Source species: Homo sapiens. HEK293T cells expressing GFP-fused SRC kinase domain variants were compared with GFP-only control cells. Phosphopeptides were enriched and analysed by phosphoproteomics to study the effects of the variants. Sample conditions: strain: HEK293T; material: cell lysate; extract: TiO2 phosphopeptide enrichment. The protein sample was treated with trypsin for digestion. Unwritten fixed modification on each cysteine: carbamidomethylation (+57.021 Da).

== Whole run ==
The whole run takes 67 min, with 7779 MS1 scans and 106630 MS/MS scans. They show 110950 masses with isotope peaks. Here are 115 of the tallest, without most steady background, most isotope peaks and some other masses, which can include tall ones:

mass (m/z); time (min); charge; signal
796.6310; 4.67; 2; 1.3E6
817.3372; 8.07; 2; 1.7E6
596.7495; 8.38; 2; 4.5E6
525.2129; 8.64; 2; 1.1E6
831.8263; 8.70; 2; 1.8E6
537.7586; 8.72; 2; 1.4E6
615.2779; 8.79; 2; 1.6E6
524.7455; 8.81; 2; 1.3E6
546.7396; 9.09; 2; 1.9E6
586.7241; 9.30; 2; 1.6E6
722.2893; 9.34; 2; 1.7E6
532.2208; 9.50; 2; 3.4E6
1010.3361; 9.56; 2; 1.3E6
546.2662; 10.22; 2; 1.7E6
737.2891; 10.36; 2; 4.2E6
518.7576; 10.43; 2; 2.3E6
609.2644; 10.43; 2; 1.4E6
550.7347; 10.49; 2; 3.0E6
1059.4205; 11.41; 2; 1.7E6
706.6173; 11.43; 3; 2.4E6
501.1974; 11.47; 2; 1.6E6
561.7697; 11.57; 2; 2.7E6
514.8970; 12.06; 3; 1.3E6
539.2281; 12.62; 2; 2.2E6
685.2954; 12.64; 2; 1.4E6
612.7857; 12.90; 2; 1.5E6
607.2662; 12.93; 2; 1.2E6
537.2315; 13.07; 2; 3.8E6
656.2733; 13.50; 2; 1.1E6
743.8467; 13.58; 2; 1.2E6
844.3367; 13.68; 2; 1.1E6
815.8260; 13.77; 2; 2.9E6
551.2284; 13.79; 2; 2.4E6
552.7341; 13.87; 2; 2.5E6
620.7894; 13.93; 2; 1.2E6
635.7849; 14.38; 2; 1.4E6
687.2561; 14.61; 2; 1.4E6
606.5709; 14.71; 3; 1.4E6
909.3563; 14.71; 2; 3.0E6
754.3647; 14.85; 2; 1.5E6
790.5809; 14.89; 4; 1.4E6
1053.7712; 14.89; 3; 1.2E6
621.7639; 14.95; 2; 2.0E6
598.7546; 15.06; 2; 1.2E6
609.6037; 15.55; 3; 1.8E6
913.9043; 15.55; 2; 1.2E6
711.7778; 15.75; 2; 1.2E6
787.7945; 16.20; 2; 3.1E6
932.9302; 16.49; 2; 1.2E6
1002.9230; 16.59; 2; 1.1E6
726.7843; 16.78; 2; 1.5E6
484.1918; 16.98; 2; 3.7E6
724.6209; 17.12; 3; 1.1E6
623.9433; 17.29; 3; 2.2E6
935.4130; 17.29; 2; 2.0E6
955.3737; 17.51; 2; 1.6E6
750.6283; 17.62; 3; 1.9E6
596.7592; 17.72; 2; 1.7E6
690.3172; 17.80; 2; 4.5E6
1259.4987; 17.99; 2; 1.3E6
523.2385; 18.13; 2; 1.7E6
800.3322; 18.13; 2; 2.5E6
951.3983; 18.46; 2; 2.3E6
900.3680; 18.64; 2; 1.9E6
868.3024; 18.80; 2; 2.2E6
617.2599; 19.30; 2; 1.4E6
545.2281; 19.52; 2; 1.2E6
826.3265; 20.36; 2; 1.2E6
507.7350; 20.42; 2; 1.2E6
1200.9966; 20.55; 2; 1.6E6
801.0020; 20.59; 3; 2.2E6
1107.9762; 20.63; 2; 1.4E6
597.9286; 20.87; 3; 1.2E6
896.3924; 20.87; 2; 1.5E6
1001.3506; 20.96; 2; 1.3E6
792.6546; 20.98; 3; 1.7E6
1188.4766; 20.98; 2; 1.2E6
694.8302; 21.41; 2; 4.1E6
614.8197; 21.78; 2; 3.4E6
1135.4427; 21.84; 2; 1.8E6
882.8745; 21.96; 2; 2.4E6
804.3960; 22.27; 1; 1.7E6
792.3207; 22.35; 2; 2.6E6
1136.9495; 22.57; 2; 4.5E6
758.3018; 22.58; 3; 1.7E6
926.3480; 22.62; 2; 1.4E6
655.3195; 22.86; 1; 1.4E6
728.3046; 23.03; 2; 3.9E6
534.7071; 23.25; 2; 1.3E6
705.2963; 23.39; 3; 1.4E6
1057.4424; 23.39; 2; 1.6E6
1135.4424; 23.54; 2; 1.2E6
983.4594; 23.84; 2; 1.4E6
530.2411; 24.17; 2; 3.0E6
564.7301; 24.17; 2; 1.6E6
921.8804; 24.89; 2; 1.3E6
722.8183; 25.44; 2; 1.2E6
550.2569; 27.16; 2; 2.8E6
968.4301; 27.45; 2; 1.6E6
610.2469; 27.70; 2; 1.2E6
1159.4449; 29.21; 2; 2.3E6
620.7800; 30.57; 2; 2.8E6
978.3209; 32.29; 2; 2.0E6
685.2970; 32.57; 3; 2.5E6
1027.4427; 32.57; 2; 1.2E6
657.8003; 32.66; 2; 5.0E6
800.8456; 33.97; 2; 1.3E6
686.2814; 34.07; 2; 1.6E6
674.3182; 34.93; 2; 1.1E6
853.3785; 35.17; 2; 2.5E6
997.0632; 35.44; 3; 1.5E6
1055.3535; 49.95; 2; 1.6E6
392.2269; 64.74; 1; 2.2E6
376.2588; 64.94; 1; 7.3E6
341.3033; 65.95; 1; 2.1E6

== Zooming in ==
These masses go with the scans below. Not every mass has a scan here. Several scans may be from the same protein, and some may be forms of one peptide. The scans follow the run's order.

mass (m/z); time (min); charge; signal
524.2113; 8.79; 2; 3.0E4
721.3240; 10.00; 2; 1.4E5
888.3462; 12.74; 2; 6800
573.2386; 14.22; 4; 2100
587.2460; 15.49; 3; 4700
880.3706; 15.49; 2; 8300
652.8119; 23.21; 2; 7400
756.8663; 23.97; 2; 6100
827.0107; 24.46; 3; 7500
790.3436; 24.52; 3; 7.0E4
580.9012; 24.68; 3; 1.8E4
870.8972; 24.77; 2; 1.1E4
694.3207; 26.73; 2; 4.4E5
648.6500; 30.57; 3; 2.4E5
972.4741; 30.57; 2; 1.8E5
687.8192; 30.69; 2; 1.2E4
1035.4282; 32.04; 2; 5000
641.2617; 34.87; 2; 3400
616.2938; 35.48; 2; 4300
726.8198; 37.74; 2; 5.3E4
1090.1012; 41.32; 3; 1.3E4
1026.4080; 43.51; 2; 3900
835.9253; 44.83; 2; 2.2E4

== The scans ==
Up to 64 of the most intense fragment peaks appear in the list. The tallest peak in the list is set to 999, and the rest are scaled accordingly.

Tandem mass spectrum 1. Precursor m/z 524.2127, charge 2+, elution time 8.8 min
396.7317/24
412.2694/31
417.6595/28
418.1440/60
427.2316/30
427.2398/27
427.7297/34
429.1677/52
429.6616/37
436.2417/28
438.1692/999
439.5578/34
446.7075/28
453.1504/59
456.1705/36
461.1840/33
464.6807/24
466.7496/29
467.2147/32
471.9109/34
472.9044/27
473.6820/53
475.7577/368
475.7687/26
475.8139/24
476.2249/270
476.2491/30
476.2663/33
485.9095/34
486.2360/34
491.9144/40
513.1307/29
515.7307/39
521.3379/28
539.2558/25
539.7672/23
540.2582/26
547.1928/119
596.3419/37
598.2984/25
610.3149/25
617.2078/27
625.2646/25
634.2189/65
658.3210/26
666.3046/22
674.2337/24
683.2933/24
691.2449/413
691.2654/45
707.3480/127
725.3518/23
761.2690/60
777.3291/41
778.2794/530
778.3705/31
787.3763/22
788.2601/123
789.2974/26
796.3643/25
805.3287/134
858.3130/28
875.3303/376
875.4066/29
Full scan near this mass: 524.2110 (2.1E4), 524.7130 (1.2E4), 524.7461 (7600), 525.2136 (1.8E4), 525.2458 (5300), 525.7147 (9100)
Labelled peaks: 418.1440 is y2, 547.1928 is y3, 634.2189 is y4, 691.2449 is y5, 778.2794 is y6, 875.3303 is y7, 438.1692 is y7^2, 473.6820 is y8^2, 617.2078 is y4-17, 858.3130 is y7-17, 429.1677 is y7-18^2, 429.6616 is y7-17^2, 464.6807 is y8-18^2
Interpretation: TAPSGSEY[+79.9663]R, confident, 99%
Source protein: Pleiotropic regulator 1 (PLRG1, O43660)

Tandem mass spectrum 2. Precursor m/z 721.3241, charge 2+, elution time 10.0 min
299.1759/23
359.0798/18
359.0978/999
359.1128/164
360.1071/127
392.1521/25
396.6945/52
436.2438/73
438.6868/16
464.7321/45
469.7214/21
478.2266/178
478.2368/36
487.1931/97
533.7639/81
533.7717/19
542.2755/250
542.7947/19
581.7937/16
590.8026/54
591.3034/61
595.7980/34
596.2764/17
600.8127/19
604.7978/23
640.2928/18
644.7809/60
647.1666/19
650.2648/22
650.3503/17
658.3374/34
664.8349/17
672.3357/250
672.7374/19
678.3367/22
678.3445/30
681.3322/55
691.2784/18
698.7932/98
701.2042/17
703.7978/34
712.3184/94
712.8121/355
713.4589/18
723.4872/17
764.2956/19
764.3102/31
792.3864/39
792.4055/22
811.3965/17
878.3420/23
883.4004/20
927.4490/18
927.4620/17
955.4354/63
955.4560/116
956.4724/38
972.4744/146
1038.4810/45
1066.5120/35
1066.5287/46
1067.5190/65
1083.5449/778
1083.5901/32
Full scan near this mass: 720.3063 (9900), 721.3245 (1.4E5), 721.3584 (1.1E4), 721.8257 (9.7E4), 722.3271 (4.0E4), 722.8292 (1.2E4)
Labelled peaks: none made
Interpretation: no reliable match

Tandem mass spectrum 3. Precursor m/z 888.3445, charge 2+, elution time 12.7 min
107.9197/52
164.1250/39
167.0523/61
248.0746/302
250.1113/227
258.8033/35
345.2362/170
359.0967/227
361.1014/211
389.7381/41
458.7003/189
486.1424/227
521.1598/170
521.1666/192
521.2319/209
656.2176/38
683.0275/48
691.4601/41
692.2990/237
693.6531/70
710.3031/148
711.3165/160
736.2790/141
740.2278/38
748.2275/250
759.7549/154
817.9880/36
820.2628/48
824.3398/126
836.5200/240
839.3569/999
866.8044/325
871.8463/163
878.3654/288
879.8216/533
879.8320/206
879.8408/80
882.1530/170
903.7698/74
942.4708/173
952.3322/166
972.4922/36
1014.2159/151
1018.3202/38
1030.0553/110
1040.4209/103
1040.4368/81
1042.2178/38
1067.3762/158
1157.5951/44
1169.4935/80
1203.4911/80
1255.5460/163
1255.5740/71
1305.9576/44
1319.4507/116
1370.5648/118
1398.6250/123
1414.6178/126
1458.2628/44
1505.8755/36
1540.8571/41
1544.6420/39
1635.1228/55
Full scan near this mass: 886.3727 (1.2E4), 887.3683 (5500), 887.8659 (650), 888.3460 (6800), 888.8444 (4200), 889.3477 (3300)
Labelled peaks: 710.3031 is y6, 824.3398 is y7, 1040.4368 is y9, 1370.5648 is y12, 248.0746 is b2, 521.1666 is b5, 952.3322 is b9, 692.2990 is y6-18, 942.4708 is y9-98, 839.3569 is prec-98^2, 879.8320 is prec-17^2
Interpretation: SCGTDSQSENEAS[+79.9663]PVK, fairly confident, 85%
Source protein: AN1-type zinc finger protein 3 (ZFAND3, Q9H8U3)

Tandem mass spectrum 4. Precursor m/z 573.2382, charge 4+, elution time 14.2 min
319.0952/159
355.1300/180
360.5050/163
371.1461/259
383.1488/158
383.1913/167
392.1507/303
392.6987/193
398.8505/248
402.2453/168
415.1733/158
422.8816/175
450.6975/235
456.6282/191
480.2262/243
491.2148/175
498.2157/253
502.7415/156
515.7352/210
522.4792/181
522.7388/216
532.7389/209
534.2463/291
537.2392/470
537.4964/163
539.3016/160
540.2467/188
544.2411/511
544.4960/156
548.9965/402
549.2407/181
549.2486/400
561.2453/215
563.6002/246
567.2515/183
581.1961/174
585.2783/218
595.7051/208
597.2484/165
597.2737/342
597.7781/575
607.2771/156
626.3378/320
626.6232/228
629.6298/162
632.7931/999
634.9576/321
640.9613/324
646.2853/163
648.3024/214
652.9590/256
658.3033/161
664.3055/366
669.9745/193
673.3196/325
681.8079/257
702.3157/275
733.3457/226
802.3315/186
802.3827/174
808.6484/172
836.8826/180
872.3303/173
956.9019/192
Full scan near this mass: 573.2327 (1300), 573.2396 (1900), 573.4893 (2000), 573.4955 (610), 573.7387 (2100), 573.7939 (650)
Labelled peaks: 402.2453 is y3, 539.3016 is y4, 626.3378 is y5, 540.2467 is y10^2, 360.5050 is y10^3, 597.2737 is y12^2, 632.7931 is y13^2, 563.6002 is y17^3, 607.2771 is y18^3, 640.9613 is y19^3, 669.9745 is y20^3, 502.7415 is y9-18^2, 673.3196 is y14-18^2
Interpretation: DS[+79.9663]STMSHTVAGGGSGDHSHQVR, doubtful, 25%; or DSSTMS[+79.9663]HTVAGGGSGDHSHQVR, doubtful, 25%; or DSS[+79.9663]TMSHTVAGGGSGDHSHQVR, doubtful, 20%; or DSST[+79.9663]MSHTVAGGGSGDHSHQVR, doubtful, 15%
The doubt is over which residue is modified.
Source protein: Protein kinase C iota type (PRKCI, P41743)

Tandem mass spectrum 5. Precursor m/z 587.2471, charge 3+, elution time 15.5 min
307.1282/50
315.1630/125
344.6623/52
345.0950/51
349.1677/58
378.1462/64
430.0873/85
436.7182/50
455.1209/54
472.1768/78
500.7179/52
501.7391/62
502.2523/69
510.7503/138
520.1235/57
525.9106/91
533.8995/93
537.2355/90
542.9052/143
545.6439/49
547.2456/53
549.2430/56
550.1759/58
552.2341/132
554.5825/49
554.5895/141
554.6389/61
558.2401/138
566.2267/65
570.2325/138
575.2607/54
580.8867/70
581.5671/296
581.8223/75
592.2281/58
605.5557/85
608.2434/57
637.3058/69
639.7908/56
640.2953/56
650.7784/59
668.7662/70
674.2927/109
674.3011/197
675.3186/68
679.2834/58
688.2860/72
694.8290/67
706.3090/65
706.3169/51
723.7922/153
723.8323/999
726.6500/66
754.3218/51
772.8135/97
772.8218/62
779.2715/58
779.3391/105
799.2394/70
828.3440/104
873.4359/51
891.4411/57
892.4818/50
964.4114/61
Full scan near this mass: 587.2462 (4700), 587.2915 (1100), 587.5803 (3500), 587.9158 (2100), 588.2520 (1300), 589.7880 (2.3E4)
Labelled peaks: 349.1677 is y3, 706.3169 is y6, 891.4411 is y8, 510.7503 is y9^2, 575.2607 is y10^2, 639.7908 is y11^2, 772.8218 is y13^2, 315.1630 is b3, 592.2281 is b10^2, 344.6623 is y6-18^2, 873.4359 is y8-18, 501.7391 is y9-18^2, 674.3011 is y12-98^2, 723.8323 is y13-98^2, 828.3440 is b8-98, 554.5895 is prec-98^3, 581.5671 is prec-17^3, 640.2953 is y11^2 M+1
Interpretation: SQVS[+79.9663]EEEGKEVESDK, confident, 99%
Source protein: Protein 4.1 (EPB41, P11171)

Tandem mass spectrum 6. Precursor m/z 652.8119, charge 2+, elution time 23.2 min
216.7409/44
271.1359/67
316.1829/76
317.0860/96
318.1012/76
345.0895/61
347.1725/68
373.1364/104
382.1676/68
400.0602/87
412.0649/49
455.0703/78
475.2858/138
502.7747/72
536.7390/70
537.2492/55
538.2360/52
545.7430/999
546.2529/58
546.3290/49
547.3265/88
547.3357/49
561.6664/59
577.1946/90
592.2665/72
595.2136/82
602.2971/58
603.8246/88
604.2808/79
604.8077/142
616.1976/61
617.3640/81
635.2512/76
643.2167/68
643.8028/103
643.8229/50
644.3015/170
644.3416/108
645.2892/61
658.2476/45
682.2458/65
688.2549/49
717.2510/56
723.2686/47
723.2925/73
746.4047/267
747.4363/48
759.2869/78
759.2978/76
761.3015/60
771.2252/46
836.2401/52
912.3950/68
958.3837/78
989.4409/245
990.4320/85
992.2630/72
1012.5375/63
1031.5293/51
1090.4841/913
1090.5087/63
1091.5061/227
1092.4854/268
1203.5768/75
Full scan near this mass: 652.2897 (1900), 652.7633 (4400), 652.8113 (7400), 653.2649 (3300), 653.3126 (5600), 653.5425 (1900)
Labelled peaks: 475.2858 is y4, 546.3290 is y5, 617.3640 is y6, 746.4047 is y7, 989.4409 is y8, 1090.4841 is y9, 545.7430 is y9^2, 1203.5768 is y10, 602.2971 is y10^2, 316.1829 is b3, 688.2549 is b5, 759.2978 is b6, 958.3837 is b8, 536.7390 is y9-18^2, 603.8246 is prec-98^2, 643.8028 is prec-18^2, 644.3015 is prec-17^2
Interpretation: TITY[+79.9663]EAAQTVK, confident, 99%
Source protein: a variant or close relative of Protein 4.1 (EPB41, P11171)

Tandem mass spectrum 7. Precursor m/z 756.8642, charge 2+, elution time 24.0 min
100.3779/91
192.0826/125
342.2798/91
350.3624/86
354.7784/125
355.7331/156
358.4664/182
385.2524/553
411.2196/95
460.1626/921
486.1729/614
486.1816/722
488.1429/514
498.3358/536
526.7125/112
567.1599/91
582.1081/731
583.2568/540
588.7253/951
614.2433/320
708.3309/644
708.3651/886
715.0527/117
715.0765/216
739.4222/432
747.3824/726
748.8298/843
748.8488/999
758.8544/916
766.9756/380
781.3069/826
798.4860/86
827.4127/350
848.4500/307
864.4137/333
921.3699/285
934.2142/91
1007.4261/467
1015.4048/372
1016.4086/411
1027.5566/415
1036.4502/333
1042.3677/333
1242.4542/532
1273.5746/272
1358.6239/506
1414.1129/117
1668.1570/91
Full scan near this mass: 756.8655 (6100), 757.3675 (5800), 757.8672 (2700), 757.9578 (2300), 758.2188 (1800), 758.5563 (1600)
Labelled peaks: 385.2524 is y3, 498.3358 is y4, 1027.5566 is y9, 486.1729 is b3, 614.2433 is b4, 1015.4048 is b8, 1016.4086 is b8 M+1
Interpretation: KNY[+79.9663]QSQADIPIR, fairly confident, 90%
Source protein: Zinc finger protein 638 (ZNF638, Q14966)

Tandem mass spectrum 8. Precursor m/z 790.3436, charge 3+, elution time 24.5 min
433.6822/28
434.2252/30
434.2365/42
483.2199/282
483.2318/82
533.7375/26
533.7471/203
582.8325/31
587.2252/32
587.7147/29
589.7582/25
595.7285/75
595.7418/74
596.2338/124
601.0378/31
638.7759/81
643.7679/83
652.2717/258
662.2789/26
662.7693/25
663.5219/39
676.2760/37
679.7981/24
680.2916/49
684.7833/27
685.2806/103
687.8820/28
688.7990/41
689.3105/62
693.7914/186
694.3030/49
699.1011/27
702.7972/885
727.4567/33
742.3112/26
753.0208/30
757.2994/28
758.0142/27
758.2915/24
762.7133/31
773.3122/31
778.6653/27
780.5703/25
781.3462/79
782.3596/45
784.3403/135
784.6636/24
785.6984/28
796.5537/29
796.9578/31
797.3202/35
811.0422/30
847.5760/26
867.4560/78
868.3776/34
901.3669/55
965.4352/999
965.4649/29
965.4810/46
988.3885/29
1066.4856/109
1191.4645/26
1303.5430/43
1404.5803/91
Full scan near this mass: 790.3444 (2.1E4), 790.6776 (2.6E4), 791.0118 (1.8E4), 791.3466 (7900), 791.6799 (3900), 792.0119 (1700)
Labelled peaks: 781.3462 is y7, 868.3776 is y8, 965.4352 is y9, 483.2199 is y9^2, 1066.4856 is y10, 533.7471 is y10^2, 773.3122 is b6, 901.3669 is b7, 988.3885 is b8, 595.7285 is b10^2, 1303.5430 is b11, 652.2717 is b11^2, 1404.5803 is b12, 702.7972 is b12^2, 867.4560 is y9-98, 434.2365 is y9-98^2, 587.2252 is b10-17^2, 643.7679 is b11-17^2, 693.7914 is b12-18^2, 742.3112 is b13-18^2, 784.3403 is prec-18^3, 784.6636 is prec-17^3
Interpretation: DNEEREQSSDLTPSGDVS[+79.9663]PVK, fairly confident, 90%
Source protein: Microprocessor complex subunit DGCR8 (DGCR8, Q8WYQ5)

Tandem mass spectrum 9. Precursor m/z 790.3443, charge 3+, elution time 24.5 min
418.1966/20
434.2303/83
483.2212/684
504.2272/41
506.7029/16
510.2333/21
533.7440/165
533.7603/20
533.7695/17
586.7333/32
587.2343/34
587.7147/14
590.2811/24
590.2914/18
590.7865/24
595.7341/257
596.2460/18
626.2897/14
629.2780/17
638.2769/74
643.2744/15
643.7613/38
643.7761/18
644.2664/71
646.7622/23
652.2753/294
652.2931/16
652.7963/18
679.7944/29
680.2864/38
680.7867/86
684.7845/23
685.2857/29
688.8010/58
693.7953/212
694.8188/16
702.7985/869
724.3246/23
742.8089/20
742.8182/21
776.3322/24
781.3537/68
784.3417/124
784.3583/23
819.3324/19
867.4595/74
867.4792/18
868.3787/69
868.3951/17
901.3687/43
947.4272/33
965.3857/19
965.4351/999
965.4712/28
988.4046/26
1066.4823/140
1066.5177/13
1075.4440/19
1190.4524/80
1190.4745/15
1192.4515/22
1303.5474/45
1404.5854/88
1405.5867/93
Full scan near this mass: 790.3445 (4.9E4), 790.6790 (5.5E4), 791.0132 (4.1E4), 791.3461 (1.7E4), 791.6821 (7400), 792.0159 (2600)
The same precursor as scan 8 and at about the same time. Recurring here: scan 8's b12, b12^2, y7, y8, y9, y9^2, y10 and y10^2.
Labelled peaks: 510.2333 is y4, 724.3246 is y6, 781.3537 is y7, 868.3787 is y8, 965.4351 is y9, 483.2212 is y9^2, 1066.4823 is y10, 533.7440 is y10^2, 590.2914 is y11^2, 644.2664 is b5, 901.3687 is b7, 988.4046 is b8, 1075.4440 is b9, 1190.4524 is b10, 595.7341 is b10^2, 1303.5474 is b11, 652.2753 is b11^2, 1404.5854 is b12, 702.7985 is b12^2, 867.4595 is y9-98, 947.4272 is y9-18, 434.2303 is y9-98^2, 586.7333 is b10-18^2, 643.2744 is b11-18^2, 643.7613 is b11-17^2, 693.7953 is b12-18^2, 742.8089 is b13-17^2, 784.3417 is prec-18^3, 587.2343 is b10-18^2 M+1, 643.7761 is b11-18^2 M+1, 1405.5867 is b12 M+1
Interpretation: DNEEREQSSDLTPSGDVS[+79.9663]PVK, confident, 99%
Source protein: Microprocessor complex subunit DGCR8 (DGCR8, Q8WYQ5)

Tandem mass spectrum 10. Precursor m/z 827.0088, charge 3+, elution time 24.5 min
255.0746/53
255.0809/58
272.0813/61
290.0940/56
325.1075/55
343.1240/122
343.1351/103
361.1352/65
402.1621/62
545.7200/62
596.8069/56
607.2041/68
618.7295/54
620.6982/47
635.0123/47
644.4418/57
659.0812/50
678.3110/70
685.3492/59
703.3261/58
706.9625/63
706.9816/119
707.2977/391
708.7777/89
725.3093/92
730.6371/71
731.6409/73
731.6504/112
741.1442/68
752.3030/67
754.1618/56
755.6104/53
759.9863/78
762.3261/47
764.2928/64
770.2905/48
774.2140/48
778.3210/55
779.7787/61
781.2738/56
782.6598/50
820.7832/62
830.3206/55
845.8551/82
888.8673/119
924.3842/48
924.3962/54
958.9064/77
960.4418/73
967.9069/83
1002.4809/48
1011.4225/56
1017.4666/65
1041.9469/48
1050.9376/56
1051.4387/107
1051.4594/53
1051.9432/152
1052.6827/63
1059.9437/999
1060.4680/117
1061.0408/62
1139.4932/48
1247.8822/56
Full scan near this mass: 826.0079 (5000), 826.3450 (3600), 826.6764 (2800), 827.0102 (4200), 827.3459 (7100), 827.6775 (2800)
Labelled peaks: 708.7777 is y11^2, 888.8673 is y15^2, 924.3842 is y16^2, 967.9069 is y17^2, 1011.4225 is y18^2, 1059.9437 is y19^2, 290.0940 is b3, 361.1352 is b4, 958.9064 is y17-18^2, 1050.9376 is y19-18^2, 1051.4387 is y19-17^2, 343.1240 is b4-18, 1051.9432 is y19-17^2 M+1
Interpretation: DSSAPSSASSSVTDLY[+79.9663]CTPHSSR, leaning, 75%; or DSSAPSSASSSVTDLYCT[+79.9663]PHSSR, doubtful, 10%
The doubt is over which residue is modified.
Source protein: Isoform 3 of COP9 signalosome complex subunit 1 (GPS1, Q13098-6)

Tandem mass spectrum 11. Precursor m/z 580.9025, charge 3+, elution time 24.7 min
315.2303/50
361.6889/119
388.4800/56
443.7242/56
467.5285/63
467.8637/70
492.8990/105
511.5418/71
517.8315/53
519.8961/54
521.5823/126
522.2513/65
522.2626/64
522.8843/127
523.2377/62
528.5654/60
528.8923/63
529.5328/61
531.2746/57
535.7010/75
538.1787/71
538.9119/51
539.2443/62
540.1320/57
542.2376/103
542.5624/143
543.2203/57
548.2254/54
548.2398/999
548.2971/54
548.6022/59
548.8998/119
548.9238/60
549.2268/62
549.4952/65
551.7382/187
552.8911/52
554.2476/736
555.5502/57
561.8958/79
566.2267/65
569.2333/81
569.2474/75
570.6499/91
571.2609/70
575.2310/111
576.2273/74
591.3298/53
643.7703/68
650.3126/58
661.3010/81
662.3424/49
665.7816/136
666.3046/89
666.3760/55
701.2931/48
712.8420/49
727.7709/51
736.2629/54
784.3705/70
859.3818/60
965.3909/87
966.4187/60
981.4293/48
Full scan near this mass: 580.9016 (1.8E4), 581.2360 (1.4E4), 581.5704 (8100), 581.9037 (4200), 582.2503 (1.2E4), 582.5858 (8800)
Labelled peaks: 591.3298 is y4, 361.6889 is y5^2, 965.3909 is y6, 551.7382 is y7^2, 665.7816 is y9^2, 543.2203 is y7-17^2, 548.2398 is prec-98^3, 575.2310 is prec-17^3
Interpretation: SRS[+79.9663]PMHY[+79.9663]MYRPR, tentative, 50%; or S[+79.9663]RSPMHY[+79.9663]MYRPR, doubtful, 30%; or SRS[+79.9663]PMHYMY[+79.9663]RPR, doubtful, 5%
The doubt is over which residue is modified.
Source protein: Zinc finger protein 638 (ZNF638, Q14966)

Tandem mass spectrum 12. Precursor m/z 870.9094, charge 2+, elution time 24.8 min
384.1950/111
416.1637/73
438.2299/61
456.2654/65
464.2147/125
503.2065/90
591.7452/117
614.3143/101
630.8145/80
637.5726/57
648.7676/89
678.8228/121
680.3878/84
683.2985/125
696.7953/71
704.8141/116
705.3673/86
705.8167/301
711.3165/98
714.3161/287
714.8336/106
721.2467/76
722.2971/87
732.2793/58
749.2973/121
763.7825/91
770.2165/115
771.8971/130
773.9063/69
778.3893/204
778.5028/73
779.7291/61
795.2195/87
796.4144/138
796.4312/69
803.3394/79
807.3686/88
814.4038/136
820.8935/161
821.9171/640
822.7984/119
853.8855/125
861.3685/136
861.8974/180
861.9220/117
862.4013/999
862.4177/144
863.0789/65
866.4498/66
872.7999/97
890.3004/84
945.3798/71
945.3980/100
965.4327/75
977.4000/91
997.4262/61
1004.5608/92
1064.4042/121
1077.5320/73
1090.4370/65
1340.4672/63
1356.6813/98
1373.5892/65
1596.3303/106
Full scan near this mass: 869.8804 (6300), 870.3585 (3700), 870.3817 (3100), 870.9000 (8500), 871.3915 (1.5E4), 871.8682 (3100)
Labelled peaks: 778.3893 is y7, 945.3980 is y8, 714.3161 is y13^2, 796.4144 is b8, 705.8167 is y13-17^2, 821.9171 is prec-98^2, 861.8974 is prec-18^2, 862.4013 is prec-17^2
Interpretation: EALAPNSLS[+79.9663]PSPQGHR, tentative, 55%
Source protein: Phosphatidylinositol 4,5-bisphosphate 5-phosphatase A (INPP5J, Q15735), if the peptide is right

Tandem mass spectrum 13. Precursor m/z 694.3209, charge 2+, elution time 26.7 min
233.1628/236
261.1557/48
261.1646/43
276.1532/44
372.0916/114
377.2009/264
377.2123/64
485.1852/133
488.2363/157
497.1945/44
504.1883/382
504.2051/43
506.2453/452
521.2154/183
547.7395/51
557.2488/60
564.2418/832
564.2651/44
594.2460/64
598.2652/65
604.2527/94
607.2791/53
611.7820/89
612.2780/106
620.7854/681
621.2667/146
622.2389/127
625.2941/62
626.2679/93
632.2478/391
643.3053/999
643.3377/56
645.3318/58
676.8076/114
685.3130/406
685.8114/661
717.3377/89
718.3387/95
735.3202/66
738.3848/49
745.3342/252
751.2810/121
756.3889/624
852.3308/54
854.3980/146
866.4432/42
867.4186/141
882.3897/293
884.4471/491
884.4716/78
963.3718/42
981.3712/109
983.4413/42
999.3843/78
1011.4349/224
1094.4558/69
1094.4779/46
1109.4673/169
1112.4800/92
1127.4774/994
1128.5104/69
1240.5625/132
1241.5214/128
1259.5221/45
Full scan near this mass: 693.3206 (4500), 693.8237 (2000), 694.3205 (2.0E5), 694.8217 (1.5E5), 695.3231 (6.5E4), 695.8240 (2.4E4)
Labelled peaks: 276.1532 is y2, 377.2009 is y3, 506.2453 is y4, 643.3053 is y5, 756.3889 is y6, 884.4471 is y7, 1127.4774 is y8, 564.2418 is y8^2, 1240.5625 is y9, 620.7854 is y9^2, 504.1883 is b3, 632.2478 is b4, 745.3342 is b5, 882.3897 is b6, 1011.4349 is b7, 1112.4800 is b8, 1241.5214 is b9, 621.2667 is b9^2, 488.2363 is y4-18, 625.2941 is y5-18, 738.3848 is y6-18, 866.4432 is y7-18, 867.4186 is y7-17, 1109.4673 is y8-18, 611.7820 is y9-18^2, 1094.4779 is b8-18, 547.7395 is b8-18^2, 233.1628 is a2, 604.2527 is a4, 717.3377 is a5, 854.3980 is a6, 983.4413 is a7, 645.3318 is prec-98^2, 685.3130 is prec-18^2, 685.8114 is prec-17^2, 598.2652 is LY[+79.9663]QL internal, 622.2389 is Y[+79.9663]QLH internal, 612.2780 is y9-18^2 M+1
Interpretation: FLY[+79.9663]QLHETEK, confident, 99%
Source protein: U5 small nuclear ribonucleoprotein 200 kDa helicase (SNRNP200, O75643)

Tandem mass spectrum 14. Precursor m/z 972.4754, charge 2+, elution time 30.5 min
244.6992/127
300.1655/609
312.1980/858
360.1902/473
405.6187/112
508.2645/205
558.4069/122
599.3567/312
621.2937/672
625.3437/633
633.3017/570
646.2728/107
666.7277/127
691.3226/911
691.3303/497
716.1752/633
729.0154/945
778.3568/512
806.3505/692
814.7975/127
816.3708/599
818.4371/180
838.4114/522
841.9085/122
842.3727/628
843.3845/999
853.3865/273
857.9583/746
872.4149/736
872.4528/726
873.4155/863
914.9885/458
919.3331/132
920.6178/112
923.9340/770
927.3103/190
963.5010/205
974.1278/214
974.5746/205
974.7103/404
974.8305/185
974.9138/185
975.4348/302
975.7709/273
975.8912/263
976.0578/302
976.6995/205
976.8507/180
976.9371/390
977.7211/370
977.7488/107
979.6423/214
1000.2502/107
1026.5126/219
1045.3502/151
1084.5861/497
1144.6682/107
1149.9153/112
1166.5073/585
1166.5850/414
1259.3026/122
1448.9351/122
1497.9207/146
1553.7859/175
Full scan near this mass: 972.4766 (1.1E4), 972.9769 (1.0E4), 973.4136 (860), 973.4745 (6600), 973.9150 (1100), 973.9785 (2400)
Labelled peaks: 691.3226 is y7, 778.3568 is y8, 872.4149 is y16^2, 842.3727 is b7, 1166.5850 is b10, 1553.7859 is b15, 841.9085 is b16^2
Interpretation: SLIGVEY[+79.9663]KPVSATGAEDK, fairly confident, 90%
Source protein: Bifunctional glutamate/proline--tRNA ligase (EPRS1, P07814)

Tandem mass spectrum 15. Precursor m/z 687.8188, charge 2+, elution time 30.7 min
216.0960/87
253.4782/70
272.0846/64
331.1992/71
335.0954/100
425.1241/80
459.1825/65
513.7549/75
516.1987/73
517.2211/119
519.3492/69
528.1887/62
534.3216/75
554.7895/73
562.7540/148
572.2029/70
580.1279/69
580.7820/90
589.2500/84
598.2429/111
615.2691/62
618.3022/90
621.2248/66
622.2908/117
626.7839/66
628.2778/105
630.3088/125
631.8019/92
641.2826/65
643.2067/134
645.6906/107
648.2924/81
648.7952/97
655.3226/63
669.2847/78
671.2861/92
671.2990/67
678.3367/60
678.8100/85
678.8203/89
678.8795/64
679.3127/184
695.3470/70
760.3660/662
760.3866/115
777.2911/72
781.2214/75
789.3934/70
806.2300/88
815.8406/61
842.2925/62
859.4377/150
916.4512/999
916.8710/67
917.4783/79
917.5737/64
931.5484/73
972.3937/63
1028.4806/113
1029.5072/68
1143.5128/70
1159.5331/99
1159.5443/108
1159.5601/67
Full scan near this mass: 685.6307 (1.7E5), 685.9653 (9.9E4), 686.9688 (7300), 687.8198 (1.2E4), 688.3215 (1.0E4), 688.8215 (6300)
Labelled peaks: 760.3660 is y6, 859.4377 is y7, 916.4512 is y8, 1159.5443 is y10, 216.0960 is b2, 459.1825 is b4, 516.1987 is b5, 615.2691 is b6, 513.7549 is y9-18^2, 622.2908 is y11-17^2, 598.2429 is b6-17, 678.8100 is prec-18^2, 679.3127 is prec-17^2
Interpretation: NTDQGVY[+79.9663]LGLSK, fairly confident, 90%
Source protein: Syntaxin-5 (STX5, Q13190)

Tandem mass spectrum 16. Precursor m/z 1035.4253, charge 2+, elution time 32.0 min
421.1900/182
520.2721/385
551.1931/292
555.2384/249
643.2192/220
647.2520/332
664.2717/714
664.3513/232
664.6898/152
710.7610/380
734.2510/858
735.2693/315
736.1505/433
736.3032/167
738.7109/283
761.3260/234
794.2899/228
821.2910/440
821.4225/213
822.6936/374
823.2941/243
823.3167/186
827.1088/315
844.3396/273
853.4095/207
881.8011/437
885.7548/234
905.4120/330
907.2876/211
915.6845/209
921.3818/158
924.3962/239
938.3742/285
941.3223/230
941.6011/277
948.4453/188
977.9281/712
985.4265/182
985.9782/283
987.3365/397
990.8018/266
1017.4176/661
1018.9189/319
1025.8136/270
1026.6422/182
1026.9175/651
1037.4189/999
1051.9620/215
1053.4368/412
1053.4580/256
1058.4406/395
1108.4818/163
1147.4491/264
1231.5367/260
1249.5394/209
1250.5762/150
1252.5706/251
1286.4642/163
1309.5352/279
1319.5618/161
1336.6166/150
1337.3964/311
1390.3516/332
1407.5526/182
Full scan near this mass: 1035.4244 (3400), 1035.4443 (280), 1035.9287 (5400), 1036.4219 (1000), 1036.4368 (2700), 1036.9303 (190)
Labelled peaks: 734.2510 is y5, 821.2910 is y6, 1017.4176 is y8, 1309.5352 is y10, 421.1900 is b3, 664.2717 is b5, 761.3260 is b6, 924.3962 is b7, 1053.4368 is b8, 1249.5394 is b10, 647.2520 is b5-17, 1231.5367 is b10-18, 1319.5618 is b11-17, 1026.9175 is prec-17^2
Interpretation: FICDQPYEPVSPY[+79.9663]SCK, leaning, 80%; or FICDQPYEPVSPYS[+79.9663]CK, doubtful, 5%
The doubt is over which residue is modified.
Source protein: Bifunctional glutamate/proline--tRNA ligase (EPRS1, P07814)

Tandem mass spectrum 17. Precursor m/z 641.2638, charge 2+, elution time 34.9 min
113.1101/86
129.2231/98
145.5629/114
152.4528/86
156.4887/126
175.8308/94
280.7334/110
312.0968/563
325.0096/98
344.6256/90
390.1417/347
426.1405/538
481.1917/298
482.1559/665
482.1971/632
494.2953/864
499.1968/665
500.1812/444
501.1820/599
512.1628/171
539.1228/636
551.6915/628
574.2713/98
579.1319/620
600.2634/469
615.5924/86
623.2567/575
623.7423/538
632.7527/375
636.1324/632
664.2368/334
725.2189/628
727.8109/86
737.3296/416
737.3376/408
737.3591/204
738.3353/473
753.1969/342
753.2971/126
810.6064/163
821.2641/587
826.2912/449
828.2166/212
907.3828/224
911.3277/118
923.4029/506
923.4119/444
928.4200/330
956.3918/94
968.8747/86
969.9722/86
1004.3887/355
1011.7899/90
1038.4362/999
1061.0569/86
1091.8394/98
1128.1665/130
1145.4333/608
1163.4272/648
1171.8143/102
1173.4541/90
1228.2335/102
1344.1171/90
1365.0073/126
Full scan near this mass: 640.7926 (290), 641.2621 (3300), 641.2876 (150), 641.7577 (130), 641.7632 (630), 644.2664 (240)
Labelled peaks: 390.1417 is y2, 574.2713 is y4, 737.3296 is y5, 923.4029 is y6, 1038.4362 is y7, 632.7527 is prec-17^2
Interpretation: ENDWYLAY[+79.9663]K, fairly confident, 85%
Source protein: DNA mismatch repair protein Msh2 (MSH2, P43246)

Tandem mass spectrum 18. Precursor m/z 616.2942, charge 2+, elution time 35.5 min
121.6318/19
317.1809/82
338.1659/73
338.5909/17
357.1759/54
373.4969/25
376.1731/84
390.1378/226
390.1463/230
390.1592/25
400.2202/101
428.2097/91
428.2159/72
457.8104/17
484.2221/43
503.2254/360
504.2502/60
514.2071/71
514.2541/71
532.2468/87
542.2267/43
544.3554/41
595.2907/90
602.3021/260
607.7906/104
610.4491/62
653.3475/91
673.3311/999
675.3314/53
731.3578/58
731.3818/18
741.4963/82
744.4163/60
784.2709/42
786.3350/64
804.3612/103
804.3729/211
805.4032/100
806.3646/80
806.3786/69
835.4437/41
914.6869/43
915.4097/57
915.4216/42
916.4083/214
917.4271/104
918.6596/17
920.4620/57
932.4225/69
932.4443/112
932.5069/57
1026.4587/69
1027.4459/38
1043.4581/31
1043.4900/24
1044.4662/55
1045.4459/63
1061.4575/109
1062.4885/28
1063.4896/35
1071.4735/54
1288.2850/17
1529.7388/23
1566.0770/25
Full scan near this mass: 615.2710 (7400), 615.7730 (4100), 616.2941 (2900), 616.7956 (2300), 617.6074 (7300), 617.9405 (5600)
Labelled peaks: 390.1463 is y2, 503.2254 is y3, 602.3021 is y4, 673.3311 is y5, 804.3729 is y6, 932.4225 is y7, 1061.4575 is y8, 428.2159 is b4, 915.4097 is y7-17, 1043.4581 is y8-18, 1044.4662 is y8-17, 542.2267 is b5-17, 400.2202 is a4, 607.7906 is prec-17^2
Interpretation: GLEQMAVIY[+79.9663]K, confident, 99%
Source protein: Zinc finger protein 70 (ZNF70, Q9UC06)

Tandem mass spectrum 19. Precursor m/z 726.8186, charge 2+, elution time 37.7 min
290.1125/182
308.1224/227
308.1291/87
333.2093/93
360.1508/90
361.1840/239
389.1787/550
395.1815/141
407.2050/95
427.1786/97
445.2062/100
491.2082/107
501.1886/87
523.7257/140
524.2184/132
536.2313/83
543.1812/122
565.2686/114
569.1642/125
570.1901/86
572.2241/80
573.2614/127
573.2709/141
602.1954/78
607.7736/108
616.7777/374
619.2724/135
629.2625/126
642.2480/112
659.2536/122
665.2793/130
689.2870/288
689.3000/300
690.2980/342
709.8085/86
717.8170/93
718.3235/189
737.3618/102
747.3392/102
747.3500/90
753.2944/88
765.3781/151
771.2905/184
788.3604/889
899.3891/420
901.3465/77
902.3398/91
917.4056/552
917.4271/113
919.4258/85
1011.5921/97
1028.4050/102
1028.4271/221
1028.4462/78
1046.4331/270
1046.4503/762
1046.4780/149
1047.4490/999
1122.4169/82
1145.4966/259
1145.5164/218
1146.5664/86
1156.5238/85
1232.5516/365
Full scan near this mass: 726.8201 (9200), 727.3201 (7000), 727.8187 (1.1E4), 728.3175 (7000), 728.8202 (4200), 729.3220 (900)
Labelled peaks: 689.2870 is y5, 788.3604 is y6, 917.4056 is y7, 1046.4503 is y8, 523.7257 is y8^2, 1145.5164 is y9, 573.2614 is y9^2, 1232.5516 is y10, 616.7777 is y10^2, 308.1224 is b3, 536.2313 is b5, 665.2793 is b6, 1122.4169 is b9, 899.3891 is y7-18, 1028.4271 is y8-18, 607.7736 is y10-18^2, 689.3000 is y11-18^2, 290.1125 is b3-18, 389.1787 is b4-18, 717.8170 is prec-18^2, 1047.4490 is y8 M+1
Interpretation: GYSVEEVY[+79.9663]DLAK, confident, 99%
Source protein: Zinc finger protein 638 (ZNF638, Q14966)

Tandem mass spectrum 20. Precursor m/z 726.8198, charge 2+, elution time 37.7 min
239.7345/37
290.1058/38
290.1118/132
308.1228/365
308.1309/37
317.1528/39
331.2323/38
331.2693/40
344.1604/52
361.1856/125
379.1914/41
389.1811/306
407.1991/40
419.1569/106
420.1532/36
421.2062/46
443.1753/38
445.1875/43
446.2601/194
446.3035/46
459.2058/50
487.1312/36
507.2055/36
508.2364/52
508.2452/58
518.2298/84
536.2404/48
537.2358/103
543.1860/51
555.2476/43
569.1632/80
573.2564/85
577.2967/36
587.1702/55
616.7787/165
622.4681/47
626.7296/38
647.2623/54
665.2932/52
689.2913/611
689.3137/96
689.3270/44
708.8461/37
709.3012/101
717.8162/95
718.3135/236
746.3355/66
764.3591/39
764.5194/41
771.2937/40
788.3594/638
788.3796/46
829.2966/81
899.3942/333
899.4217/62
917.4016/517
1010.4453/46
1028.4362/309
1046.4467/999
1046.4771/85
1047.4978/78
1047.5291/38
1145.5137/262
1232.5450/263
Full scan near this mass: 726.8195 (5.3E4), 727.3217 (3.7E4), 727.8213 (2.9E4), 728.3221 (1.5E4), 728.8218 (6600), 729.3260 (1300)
Same precursor as scan 19 and at about the same time. Recurring here: that scan's y5, y6, y7, y8, y9, y9^2, y10 and y10^2.
Labelled peaks: 331.2323 is y3, 446.2601 is y4, 689.2913 is y5, 788.3594 is y6, 917.4016 is y7, 459.2058 is y7^2, 1046.4467 is y8, 1145.5137 is y9, 573.2564 is y9^2, 1232.5450 is y10, 616.7787 is y10^2, 308.1228 is b3, 407.1991 is b4, 536.2404 is b5, 764.3591 is b7, 899.3942 is y7-18, 1028.4362 is y8-18, 290.1118 is b3-18, 389.1811 is b4-18, 518.2298 is b5-18, 647.2623 is b6-18, 746.3355 is b7-18, 717.8162 is prec-18^2, 718.3135 is prec-17^2, 543.1860 is Y[+79.9663]DLA internal
Interpretation: GYSVEEVY[+79.9663]DLAK, confident, 99%
Source protein: Zinc finger protein 638 (ZNF638, Q14966)

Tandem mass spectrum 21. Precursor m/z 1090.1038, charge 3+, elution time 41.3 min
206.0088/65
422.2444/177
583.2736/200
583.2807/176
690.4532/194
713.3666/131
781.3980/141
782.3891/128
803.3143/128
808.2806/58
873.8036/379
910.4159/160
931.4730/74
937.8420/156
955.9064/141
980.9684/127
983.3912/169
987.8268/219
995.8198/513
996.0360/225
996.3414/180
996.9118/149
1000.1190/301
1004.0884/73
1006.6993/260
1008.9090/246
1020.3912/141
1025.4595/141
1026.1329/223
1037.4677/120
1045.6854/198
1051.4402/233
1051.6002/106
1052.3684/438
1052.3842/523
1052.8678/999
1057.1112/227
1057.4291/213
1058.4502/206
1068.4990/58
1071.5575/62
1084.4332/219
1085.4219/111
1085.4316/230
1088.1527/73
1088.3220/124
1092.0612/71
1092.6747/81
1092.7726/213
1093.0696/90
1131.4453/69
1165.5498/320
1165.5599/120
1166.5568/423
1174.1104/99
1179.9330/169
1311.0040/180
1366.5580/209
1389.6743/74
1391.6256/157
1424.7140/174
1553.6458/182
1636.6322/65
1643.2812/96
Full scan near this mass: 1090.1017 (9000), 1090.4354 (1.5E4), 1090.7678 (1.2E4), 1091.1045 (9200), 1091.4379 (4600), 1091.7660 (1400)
Labelled peaks: 422.2444 is y3, 781.3980 is y6, 910.4159 is y7, 1068.4990 is y9, 1165.5599 is y10, 583.2807 is y10^2, 996.9118 is y17^2, 873.8036 is b15^2, 995.8198 is b17^2, 1052.3684 is b18^2, 1179.9330 is b21^2, 1389.6743 is y12-18, 808.2806 is b7-17, 1057.4291 is prec-98^3, 1084.4332 is prec-17^3, 1052.8678 is b18^2 M+1
Interpretation: VLS[+79.9663]GNCNHQEGTS[+79.9663]SDDELPSAEMIDFQK, doubtful, 35%; or VLS[+79.9663]GNCNHQEGTSS[+79.9663]DDELPSAEMIDFQK, doubtful, 30%; or VLS[+79.9663]GNCNHQEGT[+79.9663]SSDDELPSAEMIDFQK, doubtful, 15%
The doubt is over which residue is modified.
Source protein: Intron Large complex component GCFC2 (GCFC2, P16383), if the peptide is right

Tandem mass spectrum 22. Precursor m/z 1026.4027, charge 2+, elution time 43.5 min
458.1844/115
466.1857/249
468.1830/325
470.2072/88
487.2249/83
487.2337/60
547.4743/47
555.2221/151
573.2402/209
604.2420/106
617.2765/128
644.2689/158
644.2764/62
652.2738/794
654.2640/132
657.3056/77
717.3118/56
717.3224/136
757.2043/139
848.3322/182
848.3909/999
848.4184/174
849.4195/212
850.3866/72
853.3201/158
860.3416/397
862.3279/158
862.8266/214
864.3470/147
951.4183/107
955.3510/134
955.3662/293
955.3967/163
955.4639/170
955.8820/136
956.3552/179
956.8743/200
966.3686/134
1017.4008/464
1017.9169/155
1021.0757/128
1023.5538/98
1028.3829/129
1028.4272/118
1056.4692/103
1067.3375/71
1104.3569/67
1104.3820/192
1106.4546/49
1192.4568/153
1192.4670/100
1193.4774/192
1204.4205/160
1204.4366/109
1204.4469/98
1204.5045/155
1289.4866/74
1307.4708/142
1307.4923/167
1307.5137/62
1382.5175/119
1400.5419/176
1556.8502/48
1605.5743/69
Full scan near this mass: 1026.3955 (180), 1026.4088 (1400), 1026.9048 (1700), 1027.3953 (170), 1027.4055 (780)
Labelled peaks: 466.1857 is y3, 652.2738 is y4, 848.3909 is y6, 1192.4670 is y8, 1307.4923 is y9, 862.3279 is y13^2, 955.3662 is y14^2, 644.2689 is b6, 860.3416 is b8, 1204.4205 is b10, 1400.5419 is b12, 1289.4866 is y9-18, 853.3201 is y13-18^2, 1017.4008 is prec-18^2, 862.8266 is y13^2 M+1
Interpretation: AAWGEETDY[+79.9663]TPVWCMR, tentative, 55%; or AAWGEETDYT[+79.9663]PVWCMR, tentative, 45%
The doubt is over which residue is modified.
Source protein: Uroporphyrinogen decarboxylase (UROD, P06132)

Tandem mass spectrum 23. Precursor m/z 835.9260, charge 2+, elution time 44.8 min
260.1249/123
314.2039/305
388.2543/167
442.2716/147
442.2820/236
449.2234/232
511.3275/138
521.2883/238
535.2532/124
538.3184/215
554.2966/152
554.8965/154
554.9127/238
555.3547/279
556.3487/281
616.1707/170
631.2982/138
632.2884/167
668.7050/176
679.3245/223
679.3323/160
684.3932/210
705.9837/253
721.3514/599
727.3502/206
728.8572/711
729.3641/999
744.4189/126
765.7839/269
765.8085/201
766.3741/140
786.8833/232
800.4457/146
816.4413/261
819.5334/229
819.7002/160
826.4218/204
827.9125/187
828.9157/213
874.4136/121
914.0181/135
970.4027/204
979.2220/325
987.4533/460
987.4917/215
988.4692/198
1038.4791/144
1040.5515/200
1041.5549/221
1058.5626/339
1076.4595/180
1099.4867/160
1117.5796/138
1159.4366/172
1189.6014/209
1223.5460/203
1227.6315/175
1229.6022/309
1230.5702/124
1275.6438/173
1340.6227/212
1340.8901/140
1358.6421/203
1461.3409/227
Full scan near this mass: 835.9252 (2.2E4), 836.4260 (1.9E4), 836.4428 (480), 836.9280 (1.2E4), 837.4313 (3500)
Labelled peaks: 388.2543 is y3, 987.4533 is y7, 1229.6022 is y9, 679.3245 is y10^2, 728.8572 is y11^2, 314.2039 is b3, 442.2716 is b4, 555.3547 is b5, 684.3932 is b6, 1040.5515 is b9, 727.3502 is y5-17, 1099.4867 is y8-17, 1340.6227 is y10-17, 538.3184 is b5-17, 729.3641 is y11^2 M+1, 1041.5549 is b9 M+1
Interpretation: TIVQLENEIY[+79.9663]QIK, confident, 99%
Source protein: Pre-mRNA-splicing factor SPF27 (BCAS2, O75934)

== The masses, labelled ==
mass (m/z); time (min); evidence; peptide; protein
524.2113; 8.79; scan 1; TAPSGSEY[+79.9663]R; PLRG1
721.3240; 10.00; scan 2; unknown; -
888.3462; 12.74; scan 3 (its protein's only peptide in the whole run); SCGTDSQSENEAS[+79.9663]PVK; ZFAND3 (rests on one peptide)
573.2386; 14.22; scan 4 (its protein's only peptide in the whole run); DS[+79.9663]STMSHTVAGGGSGDHSHQVR (site uncertain); PRKCI (rests on one peptide)
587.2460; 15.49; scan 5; SQVS[+79.9663]EEEGKEVESDK; EPB41
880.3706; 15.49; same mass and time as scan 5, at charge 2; SQVS[+79.9663]EEEGKEVESDK; EPB41
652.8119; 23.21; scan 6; TITY[+79.9663]EAAQTVK; a variant or close relative of EPB41
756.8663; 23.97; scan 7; KNY[+79.9663]QSQADIPIR; ZNF638
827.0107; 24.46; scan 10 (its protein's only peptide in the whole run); DSSAPSSASSSVTDLY[+79.9663]CTPHSSR (site uncertain); GPS1 (rests on one peptide)
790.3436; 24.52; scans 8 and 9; DNEEREQSSDLTPSGDVS[+79.9663]PVK; DGCR8
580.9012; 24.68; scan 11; SRS[+79.9663]PMHY[+79.9663]MYRPR (site uncertain); ZNF638
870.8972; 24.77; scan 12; EALAPNSLS[+79.9663]PSPQGHR (uncertain); INPP5J, if the peptide is right
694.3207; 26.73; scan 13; FLY[+79.9663]QLHETEK; SNRNP200
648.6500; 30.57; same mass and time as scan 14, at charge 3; SLIGVEY[+79.9663]KPVSATGAEDK; EPRS1
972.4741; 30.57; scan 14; SLIGVEY[+79.9663]KPVSATGAEDK; EPRS1
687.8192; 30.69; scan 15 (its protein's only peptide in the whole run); NTDQGVY[+79.9663]LGLSK; STX5 (rests on one peptide)
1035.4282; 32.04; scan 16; FICDQPYEPVSPY[+79.9663]SCK (site uncertain); EPRS1
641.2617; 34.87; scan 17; ENDWYLAY[+79.9663]K; MSH2
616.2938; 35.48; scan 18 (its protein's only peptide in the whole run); GLEQMAVIY[+79.9663]K; ZNF70 (rests on one peptide)
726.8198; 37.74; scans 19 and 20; GYSVEEVY[+79.9663]DLAK; ZNF638
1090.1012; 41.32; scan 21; VLS[+79.9663]GNCNHQEGTS[+79.9663]SDDELPSAEMIDFQK (only a guess); GCFC2, if the peptide is right
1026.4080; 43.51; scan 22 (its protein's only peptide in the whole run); AAWGEETDY[+79.9663]TPVWCMR (site uncertain); UROD (rests on one peptide)
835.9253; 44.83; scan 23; TIVQLENEIY[+79.9663]QIK; BCAS2

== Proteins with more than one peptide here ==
- Scans 5 and 6: 2 peptides of Protein 4.1 (EPB41, P11171) or of its close relatives.
- Scans 7, 11, 19 and 20: 3 peptides of Zinc finger protein 638 (ZNF638, Q14966). These scans cover residues 371-382, 508-519 and 916-927 of its 1978 residues.
- Scans 14 and 16: 2 peptides of Bifunctional glutamate/proline--tRNA ligase (EPRS1, P07814). These scans cover residues 678-693 and 944-961 of its 1512 residues.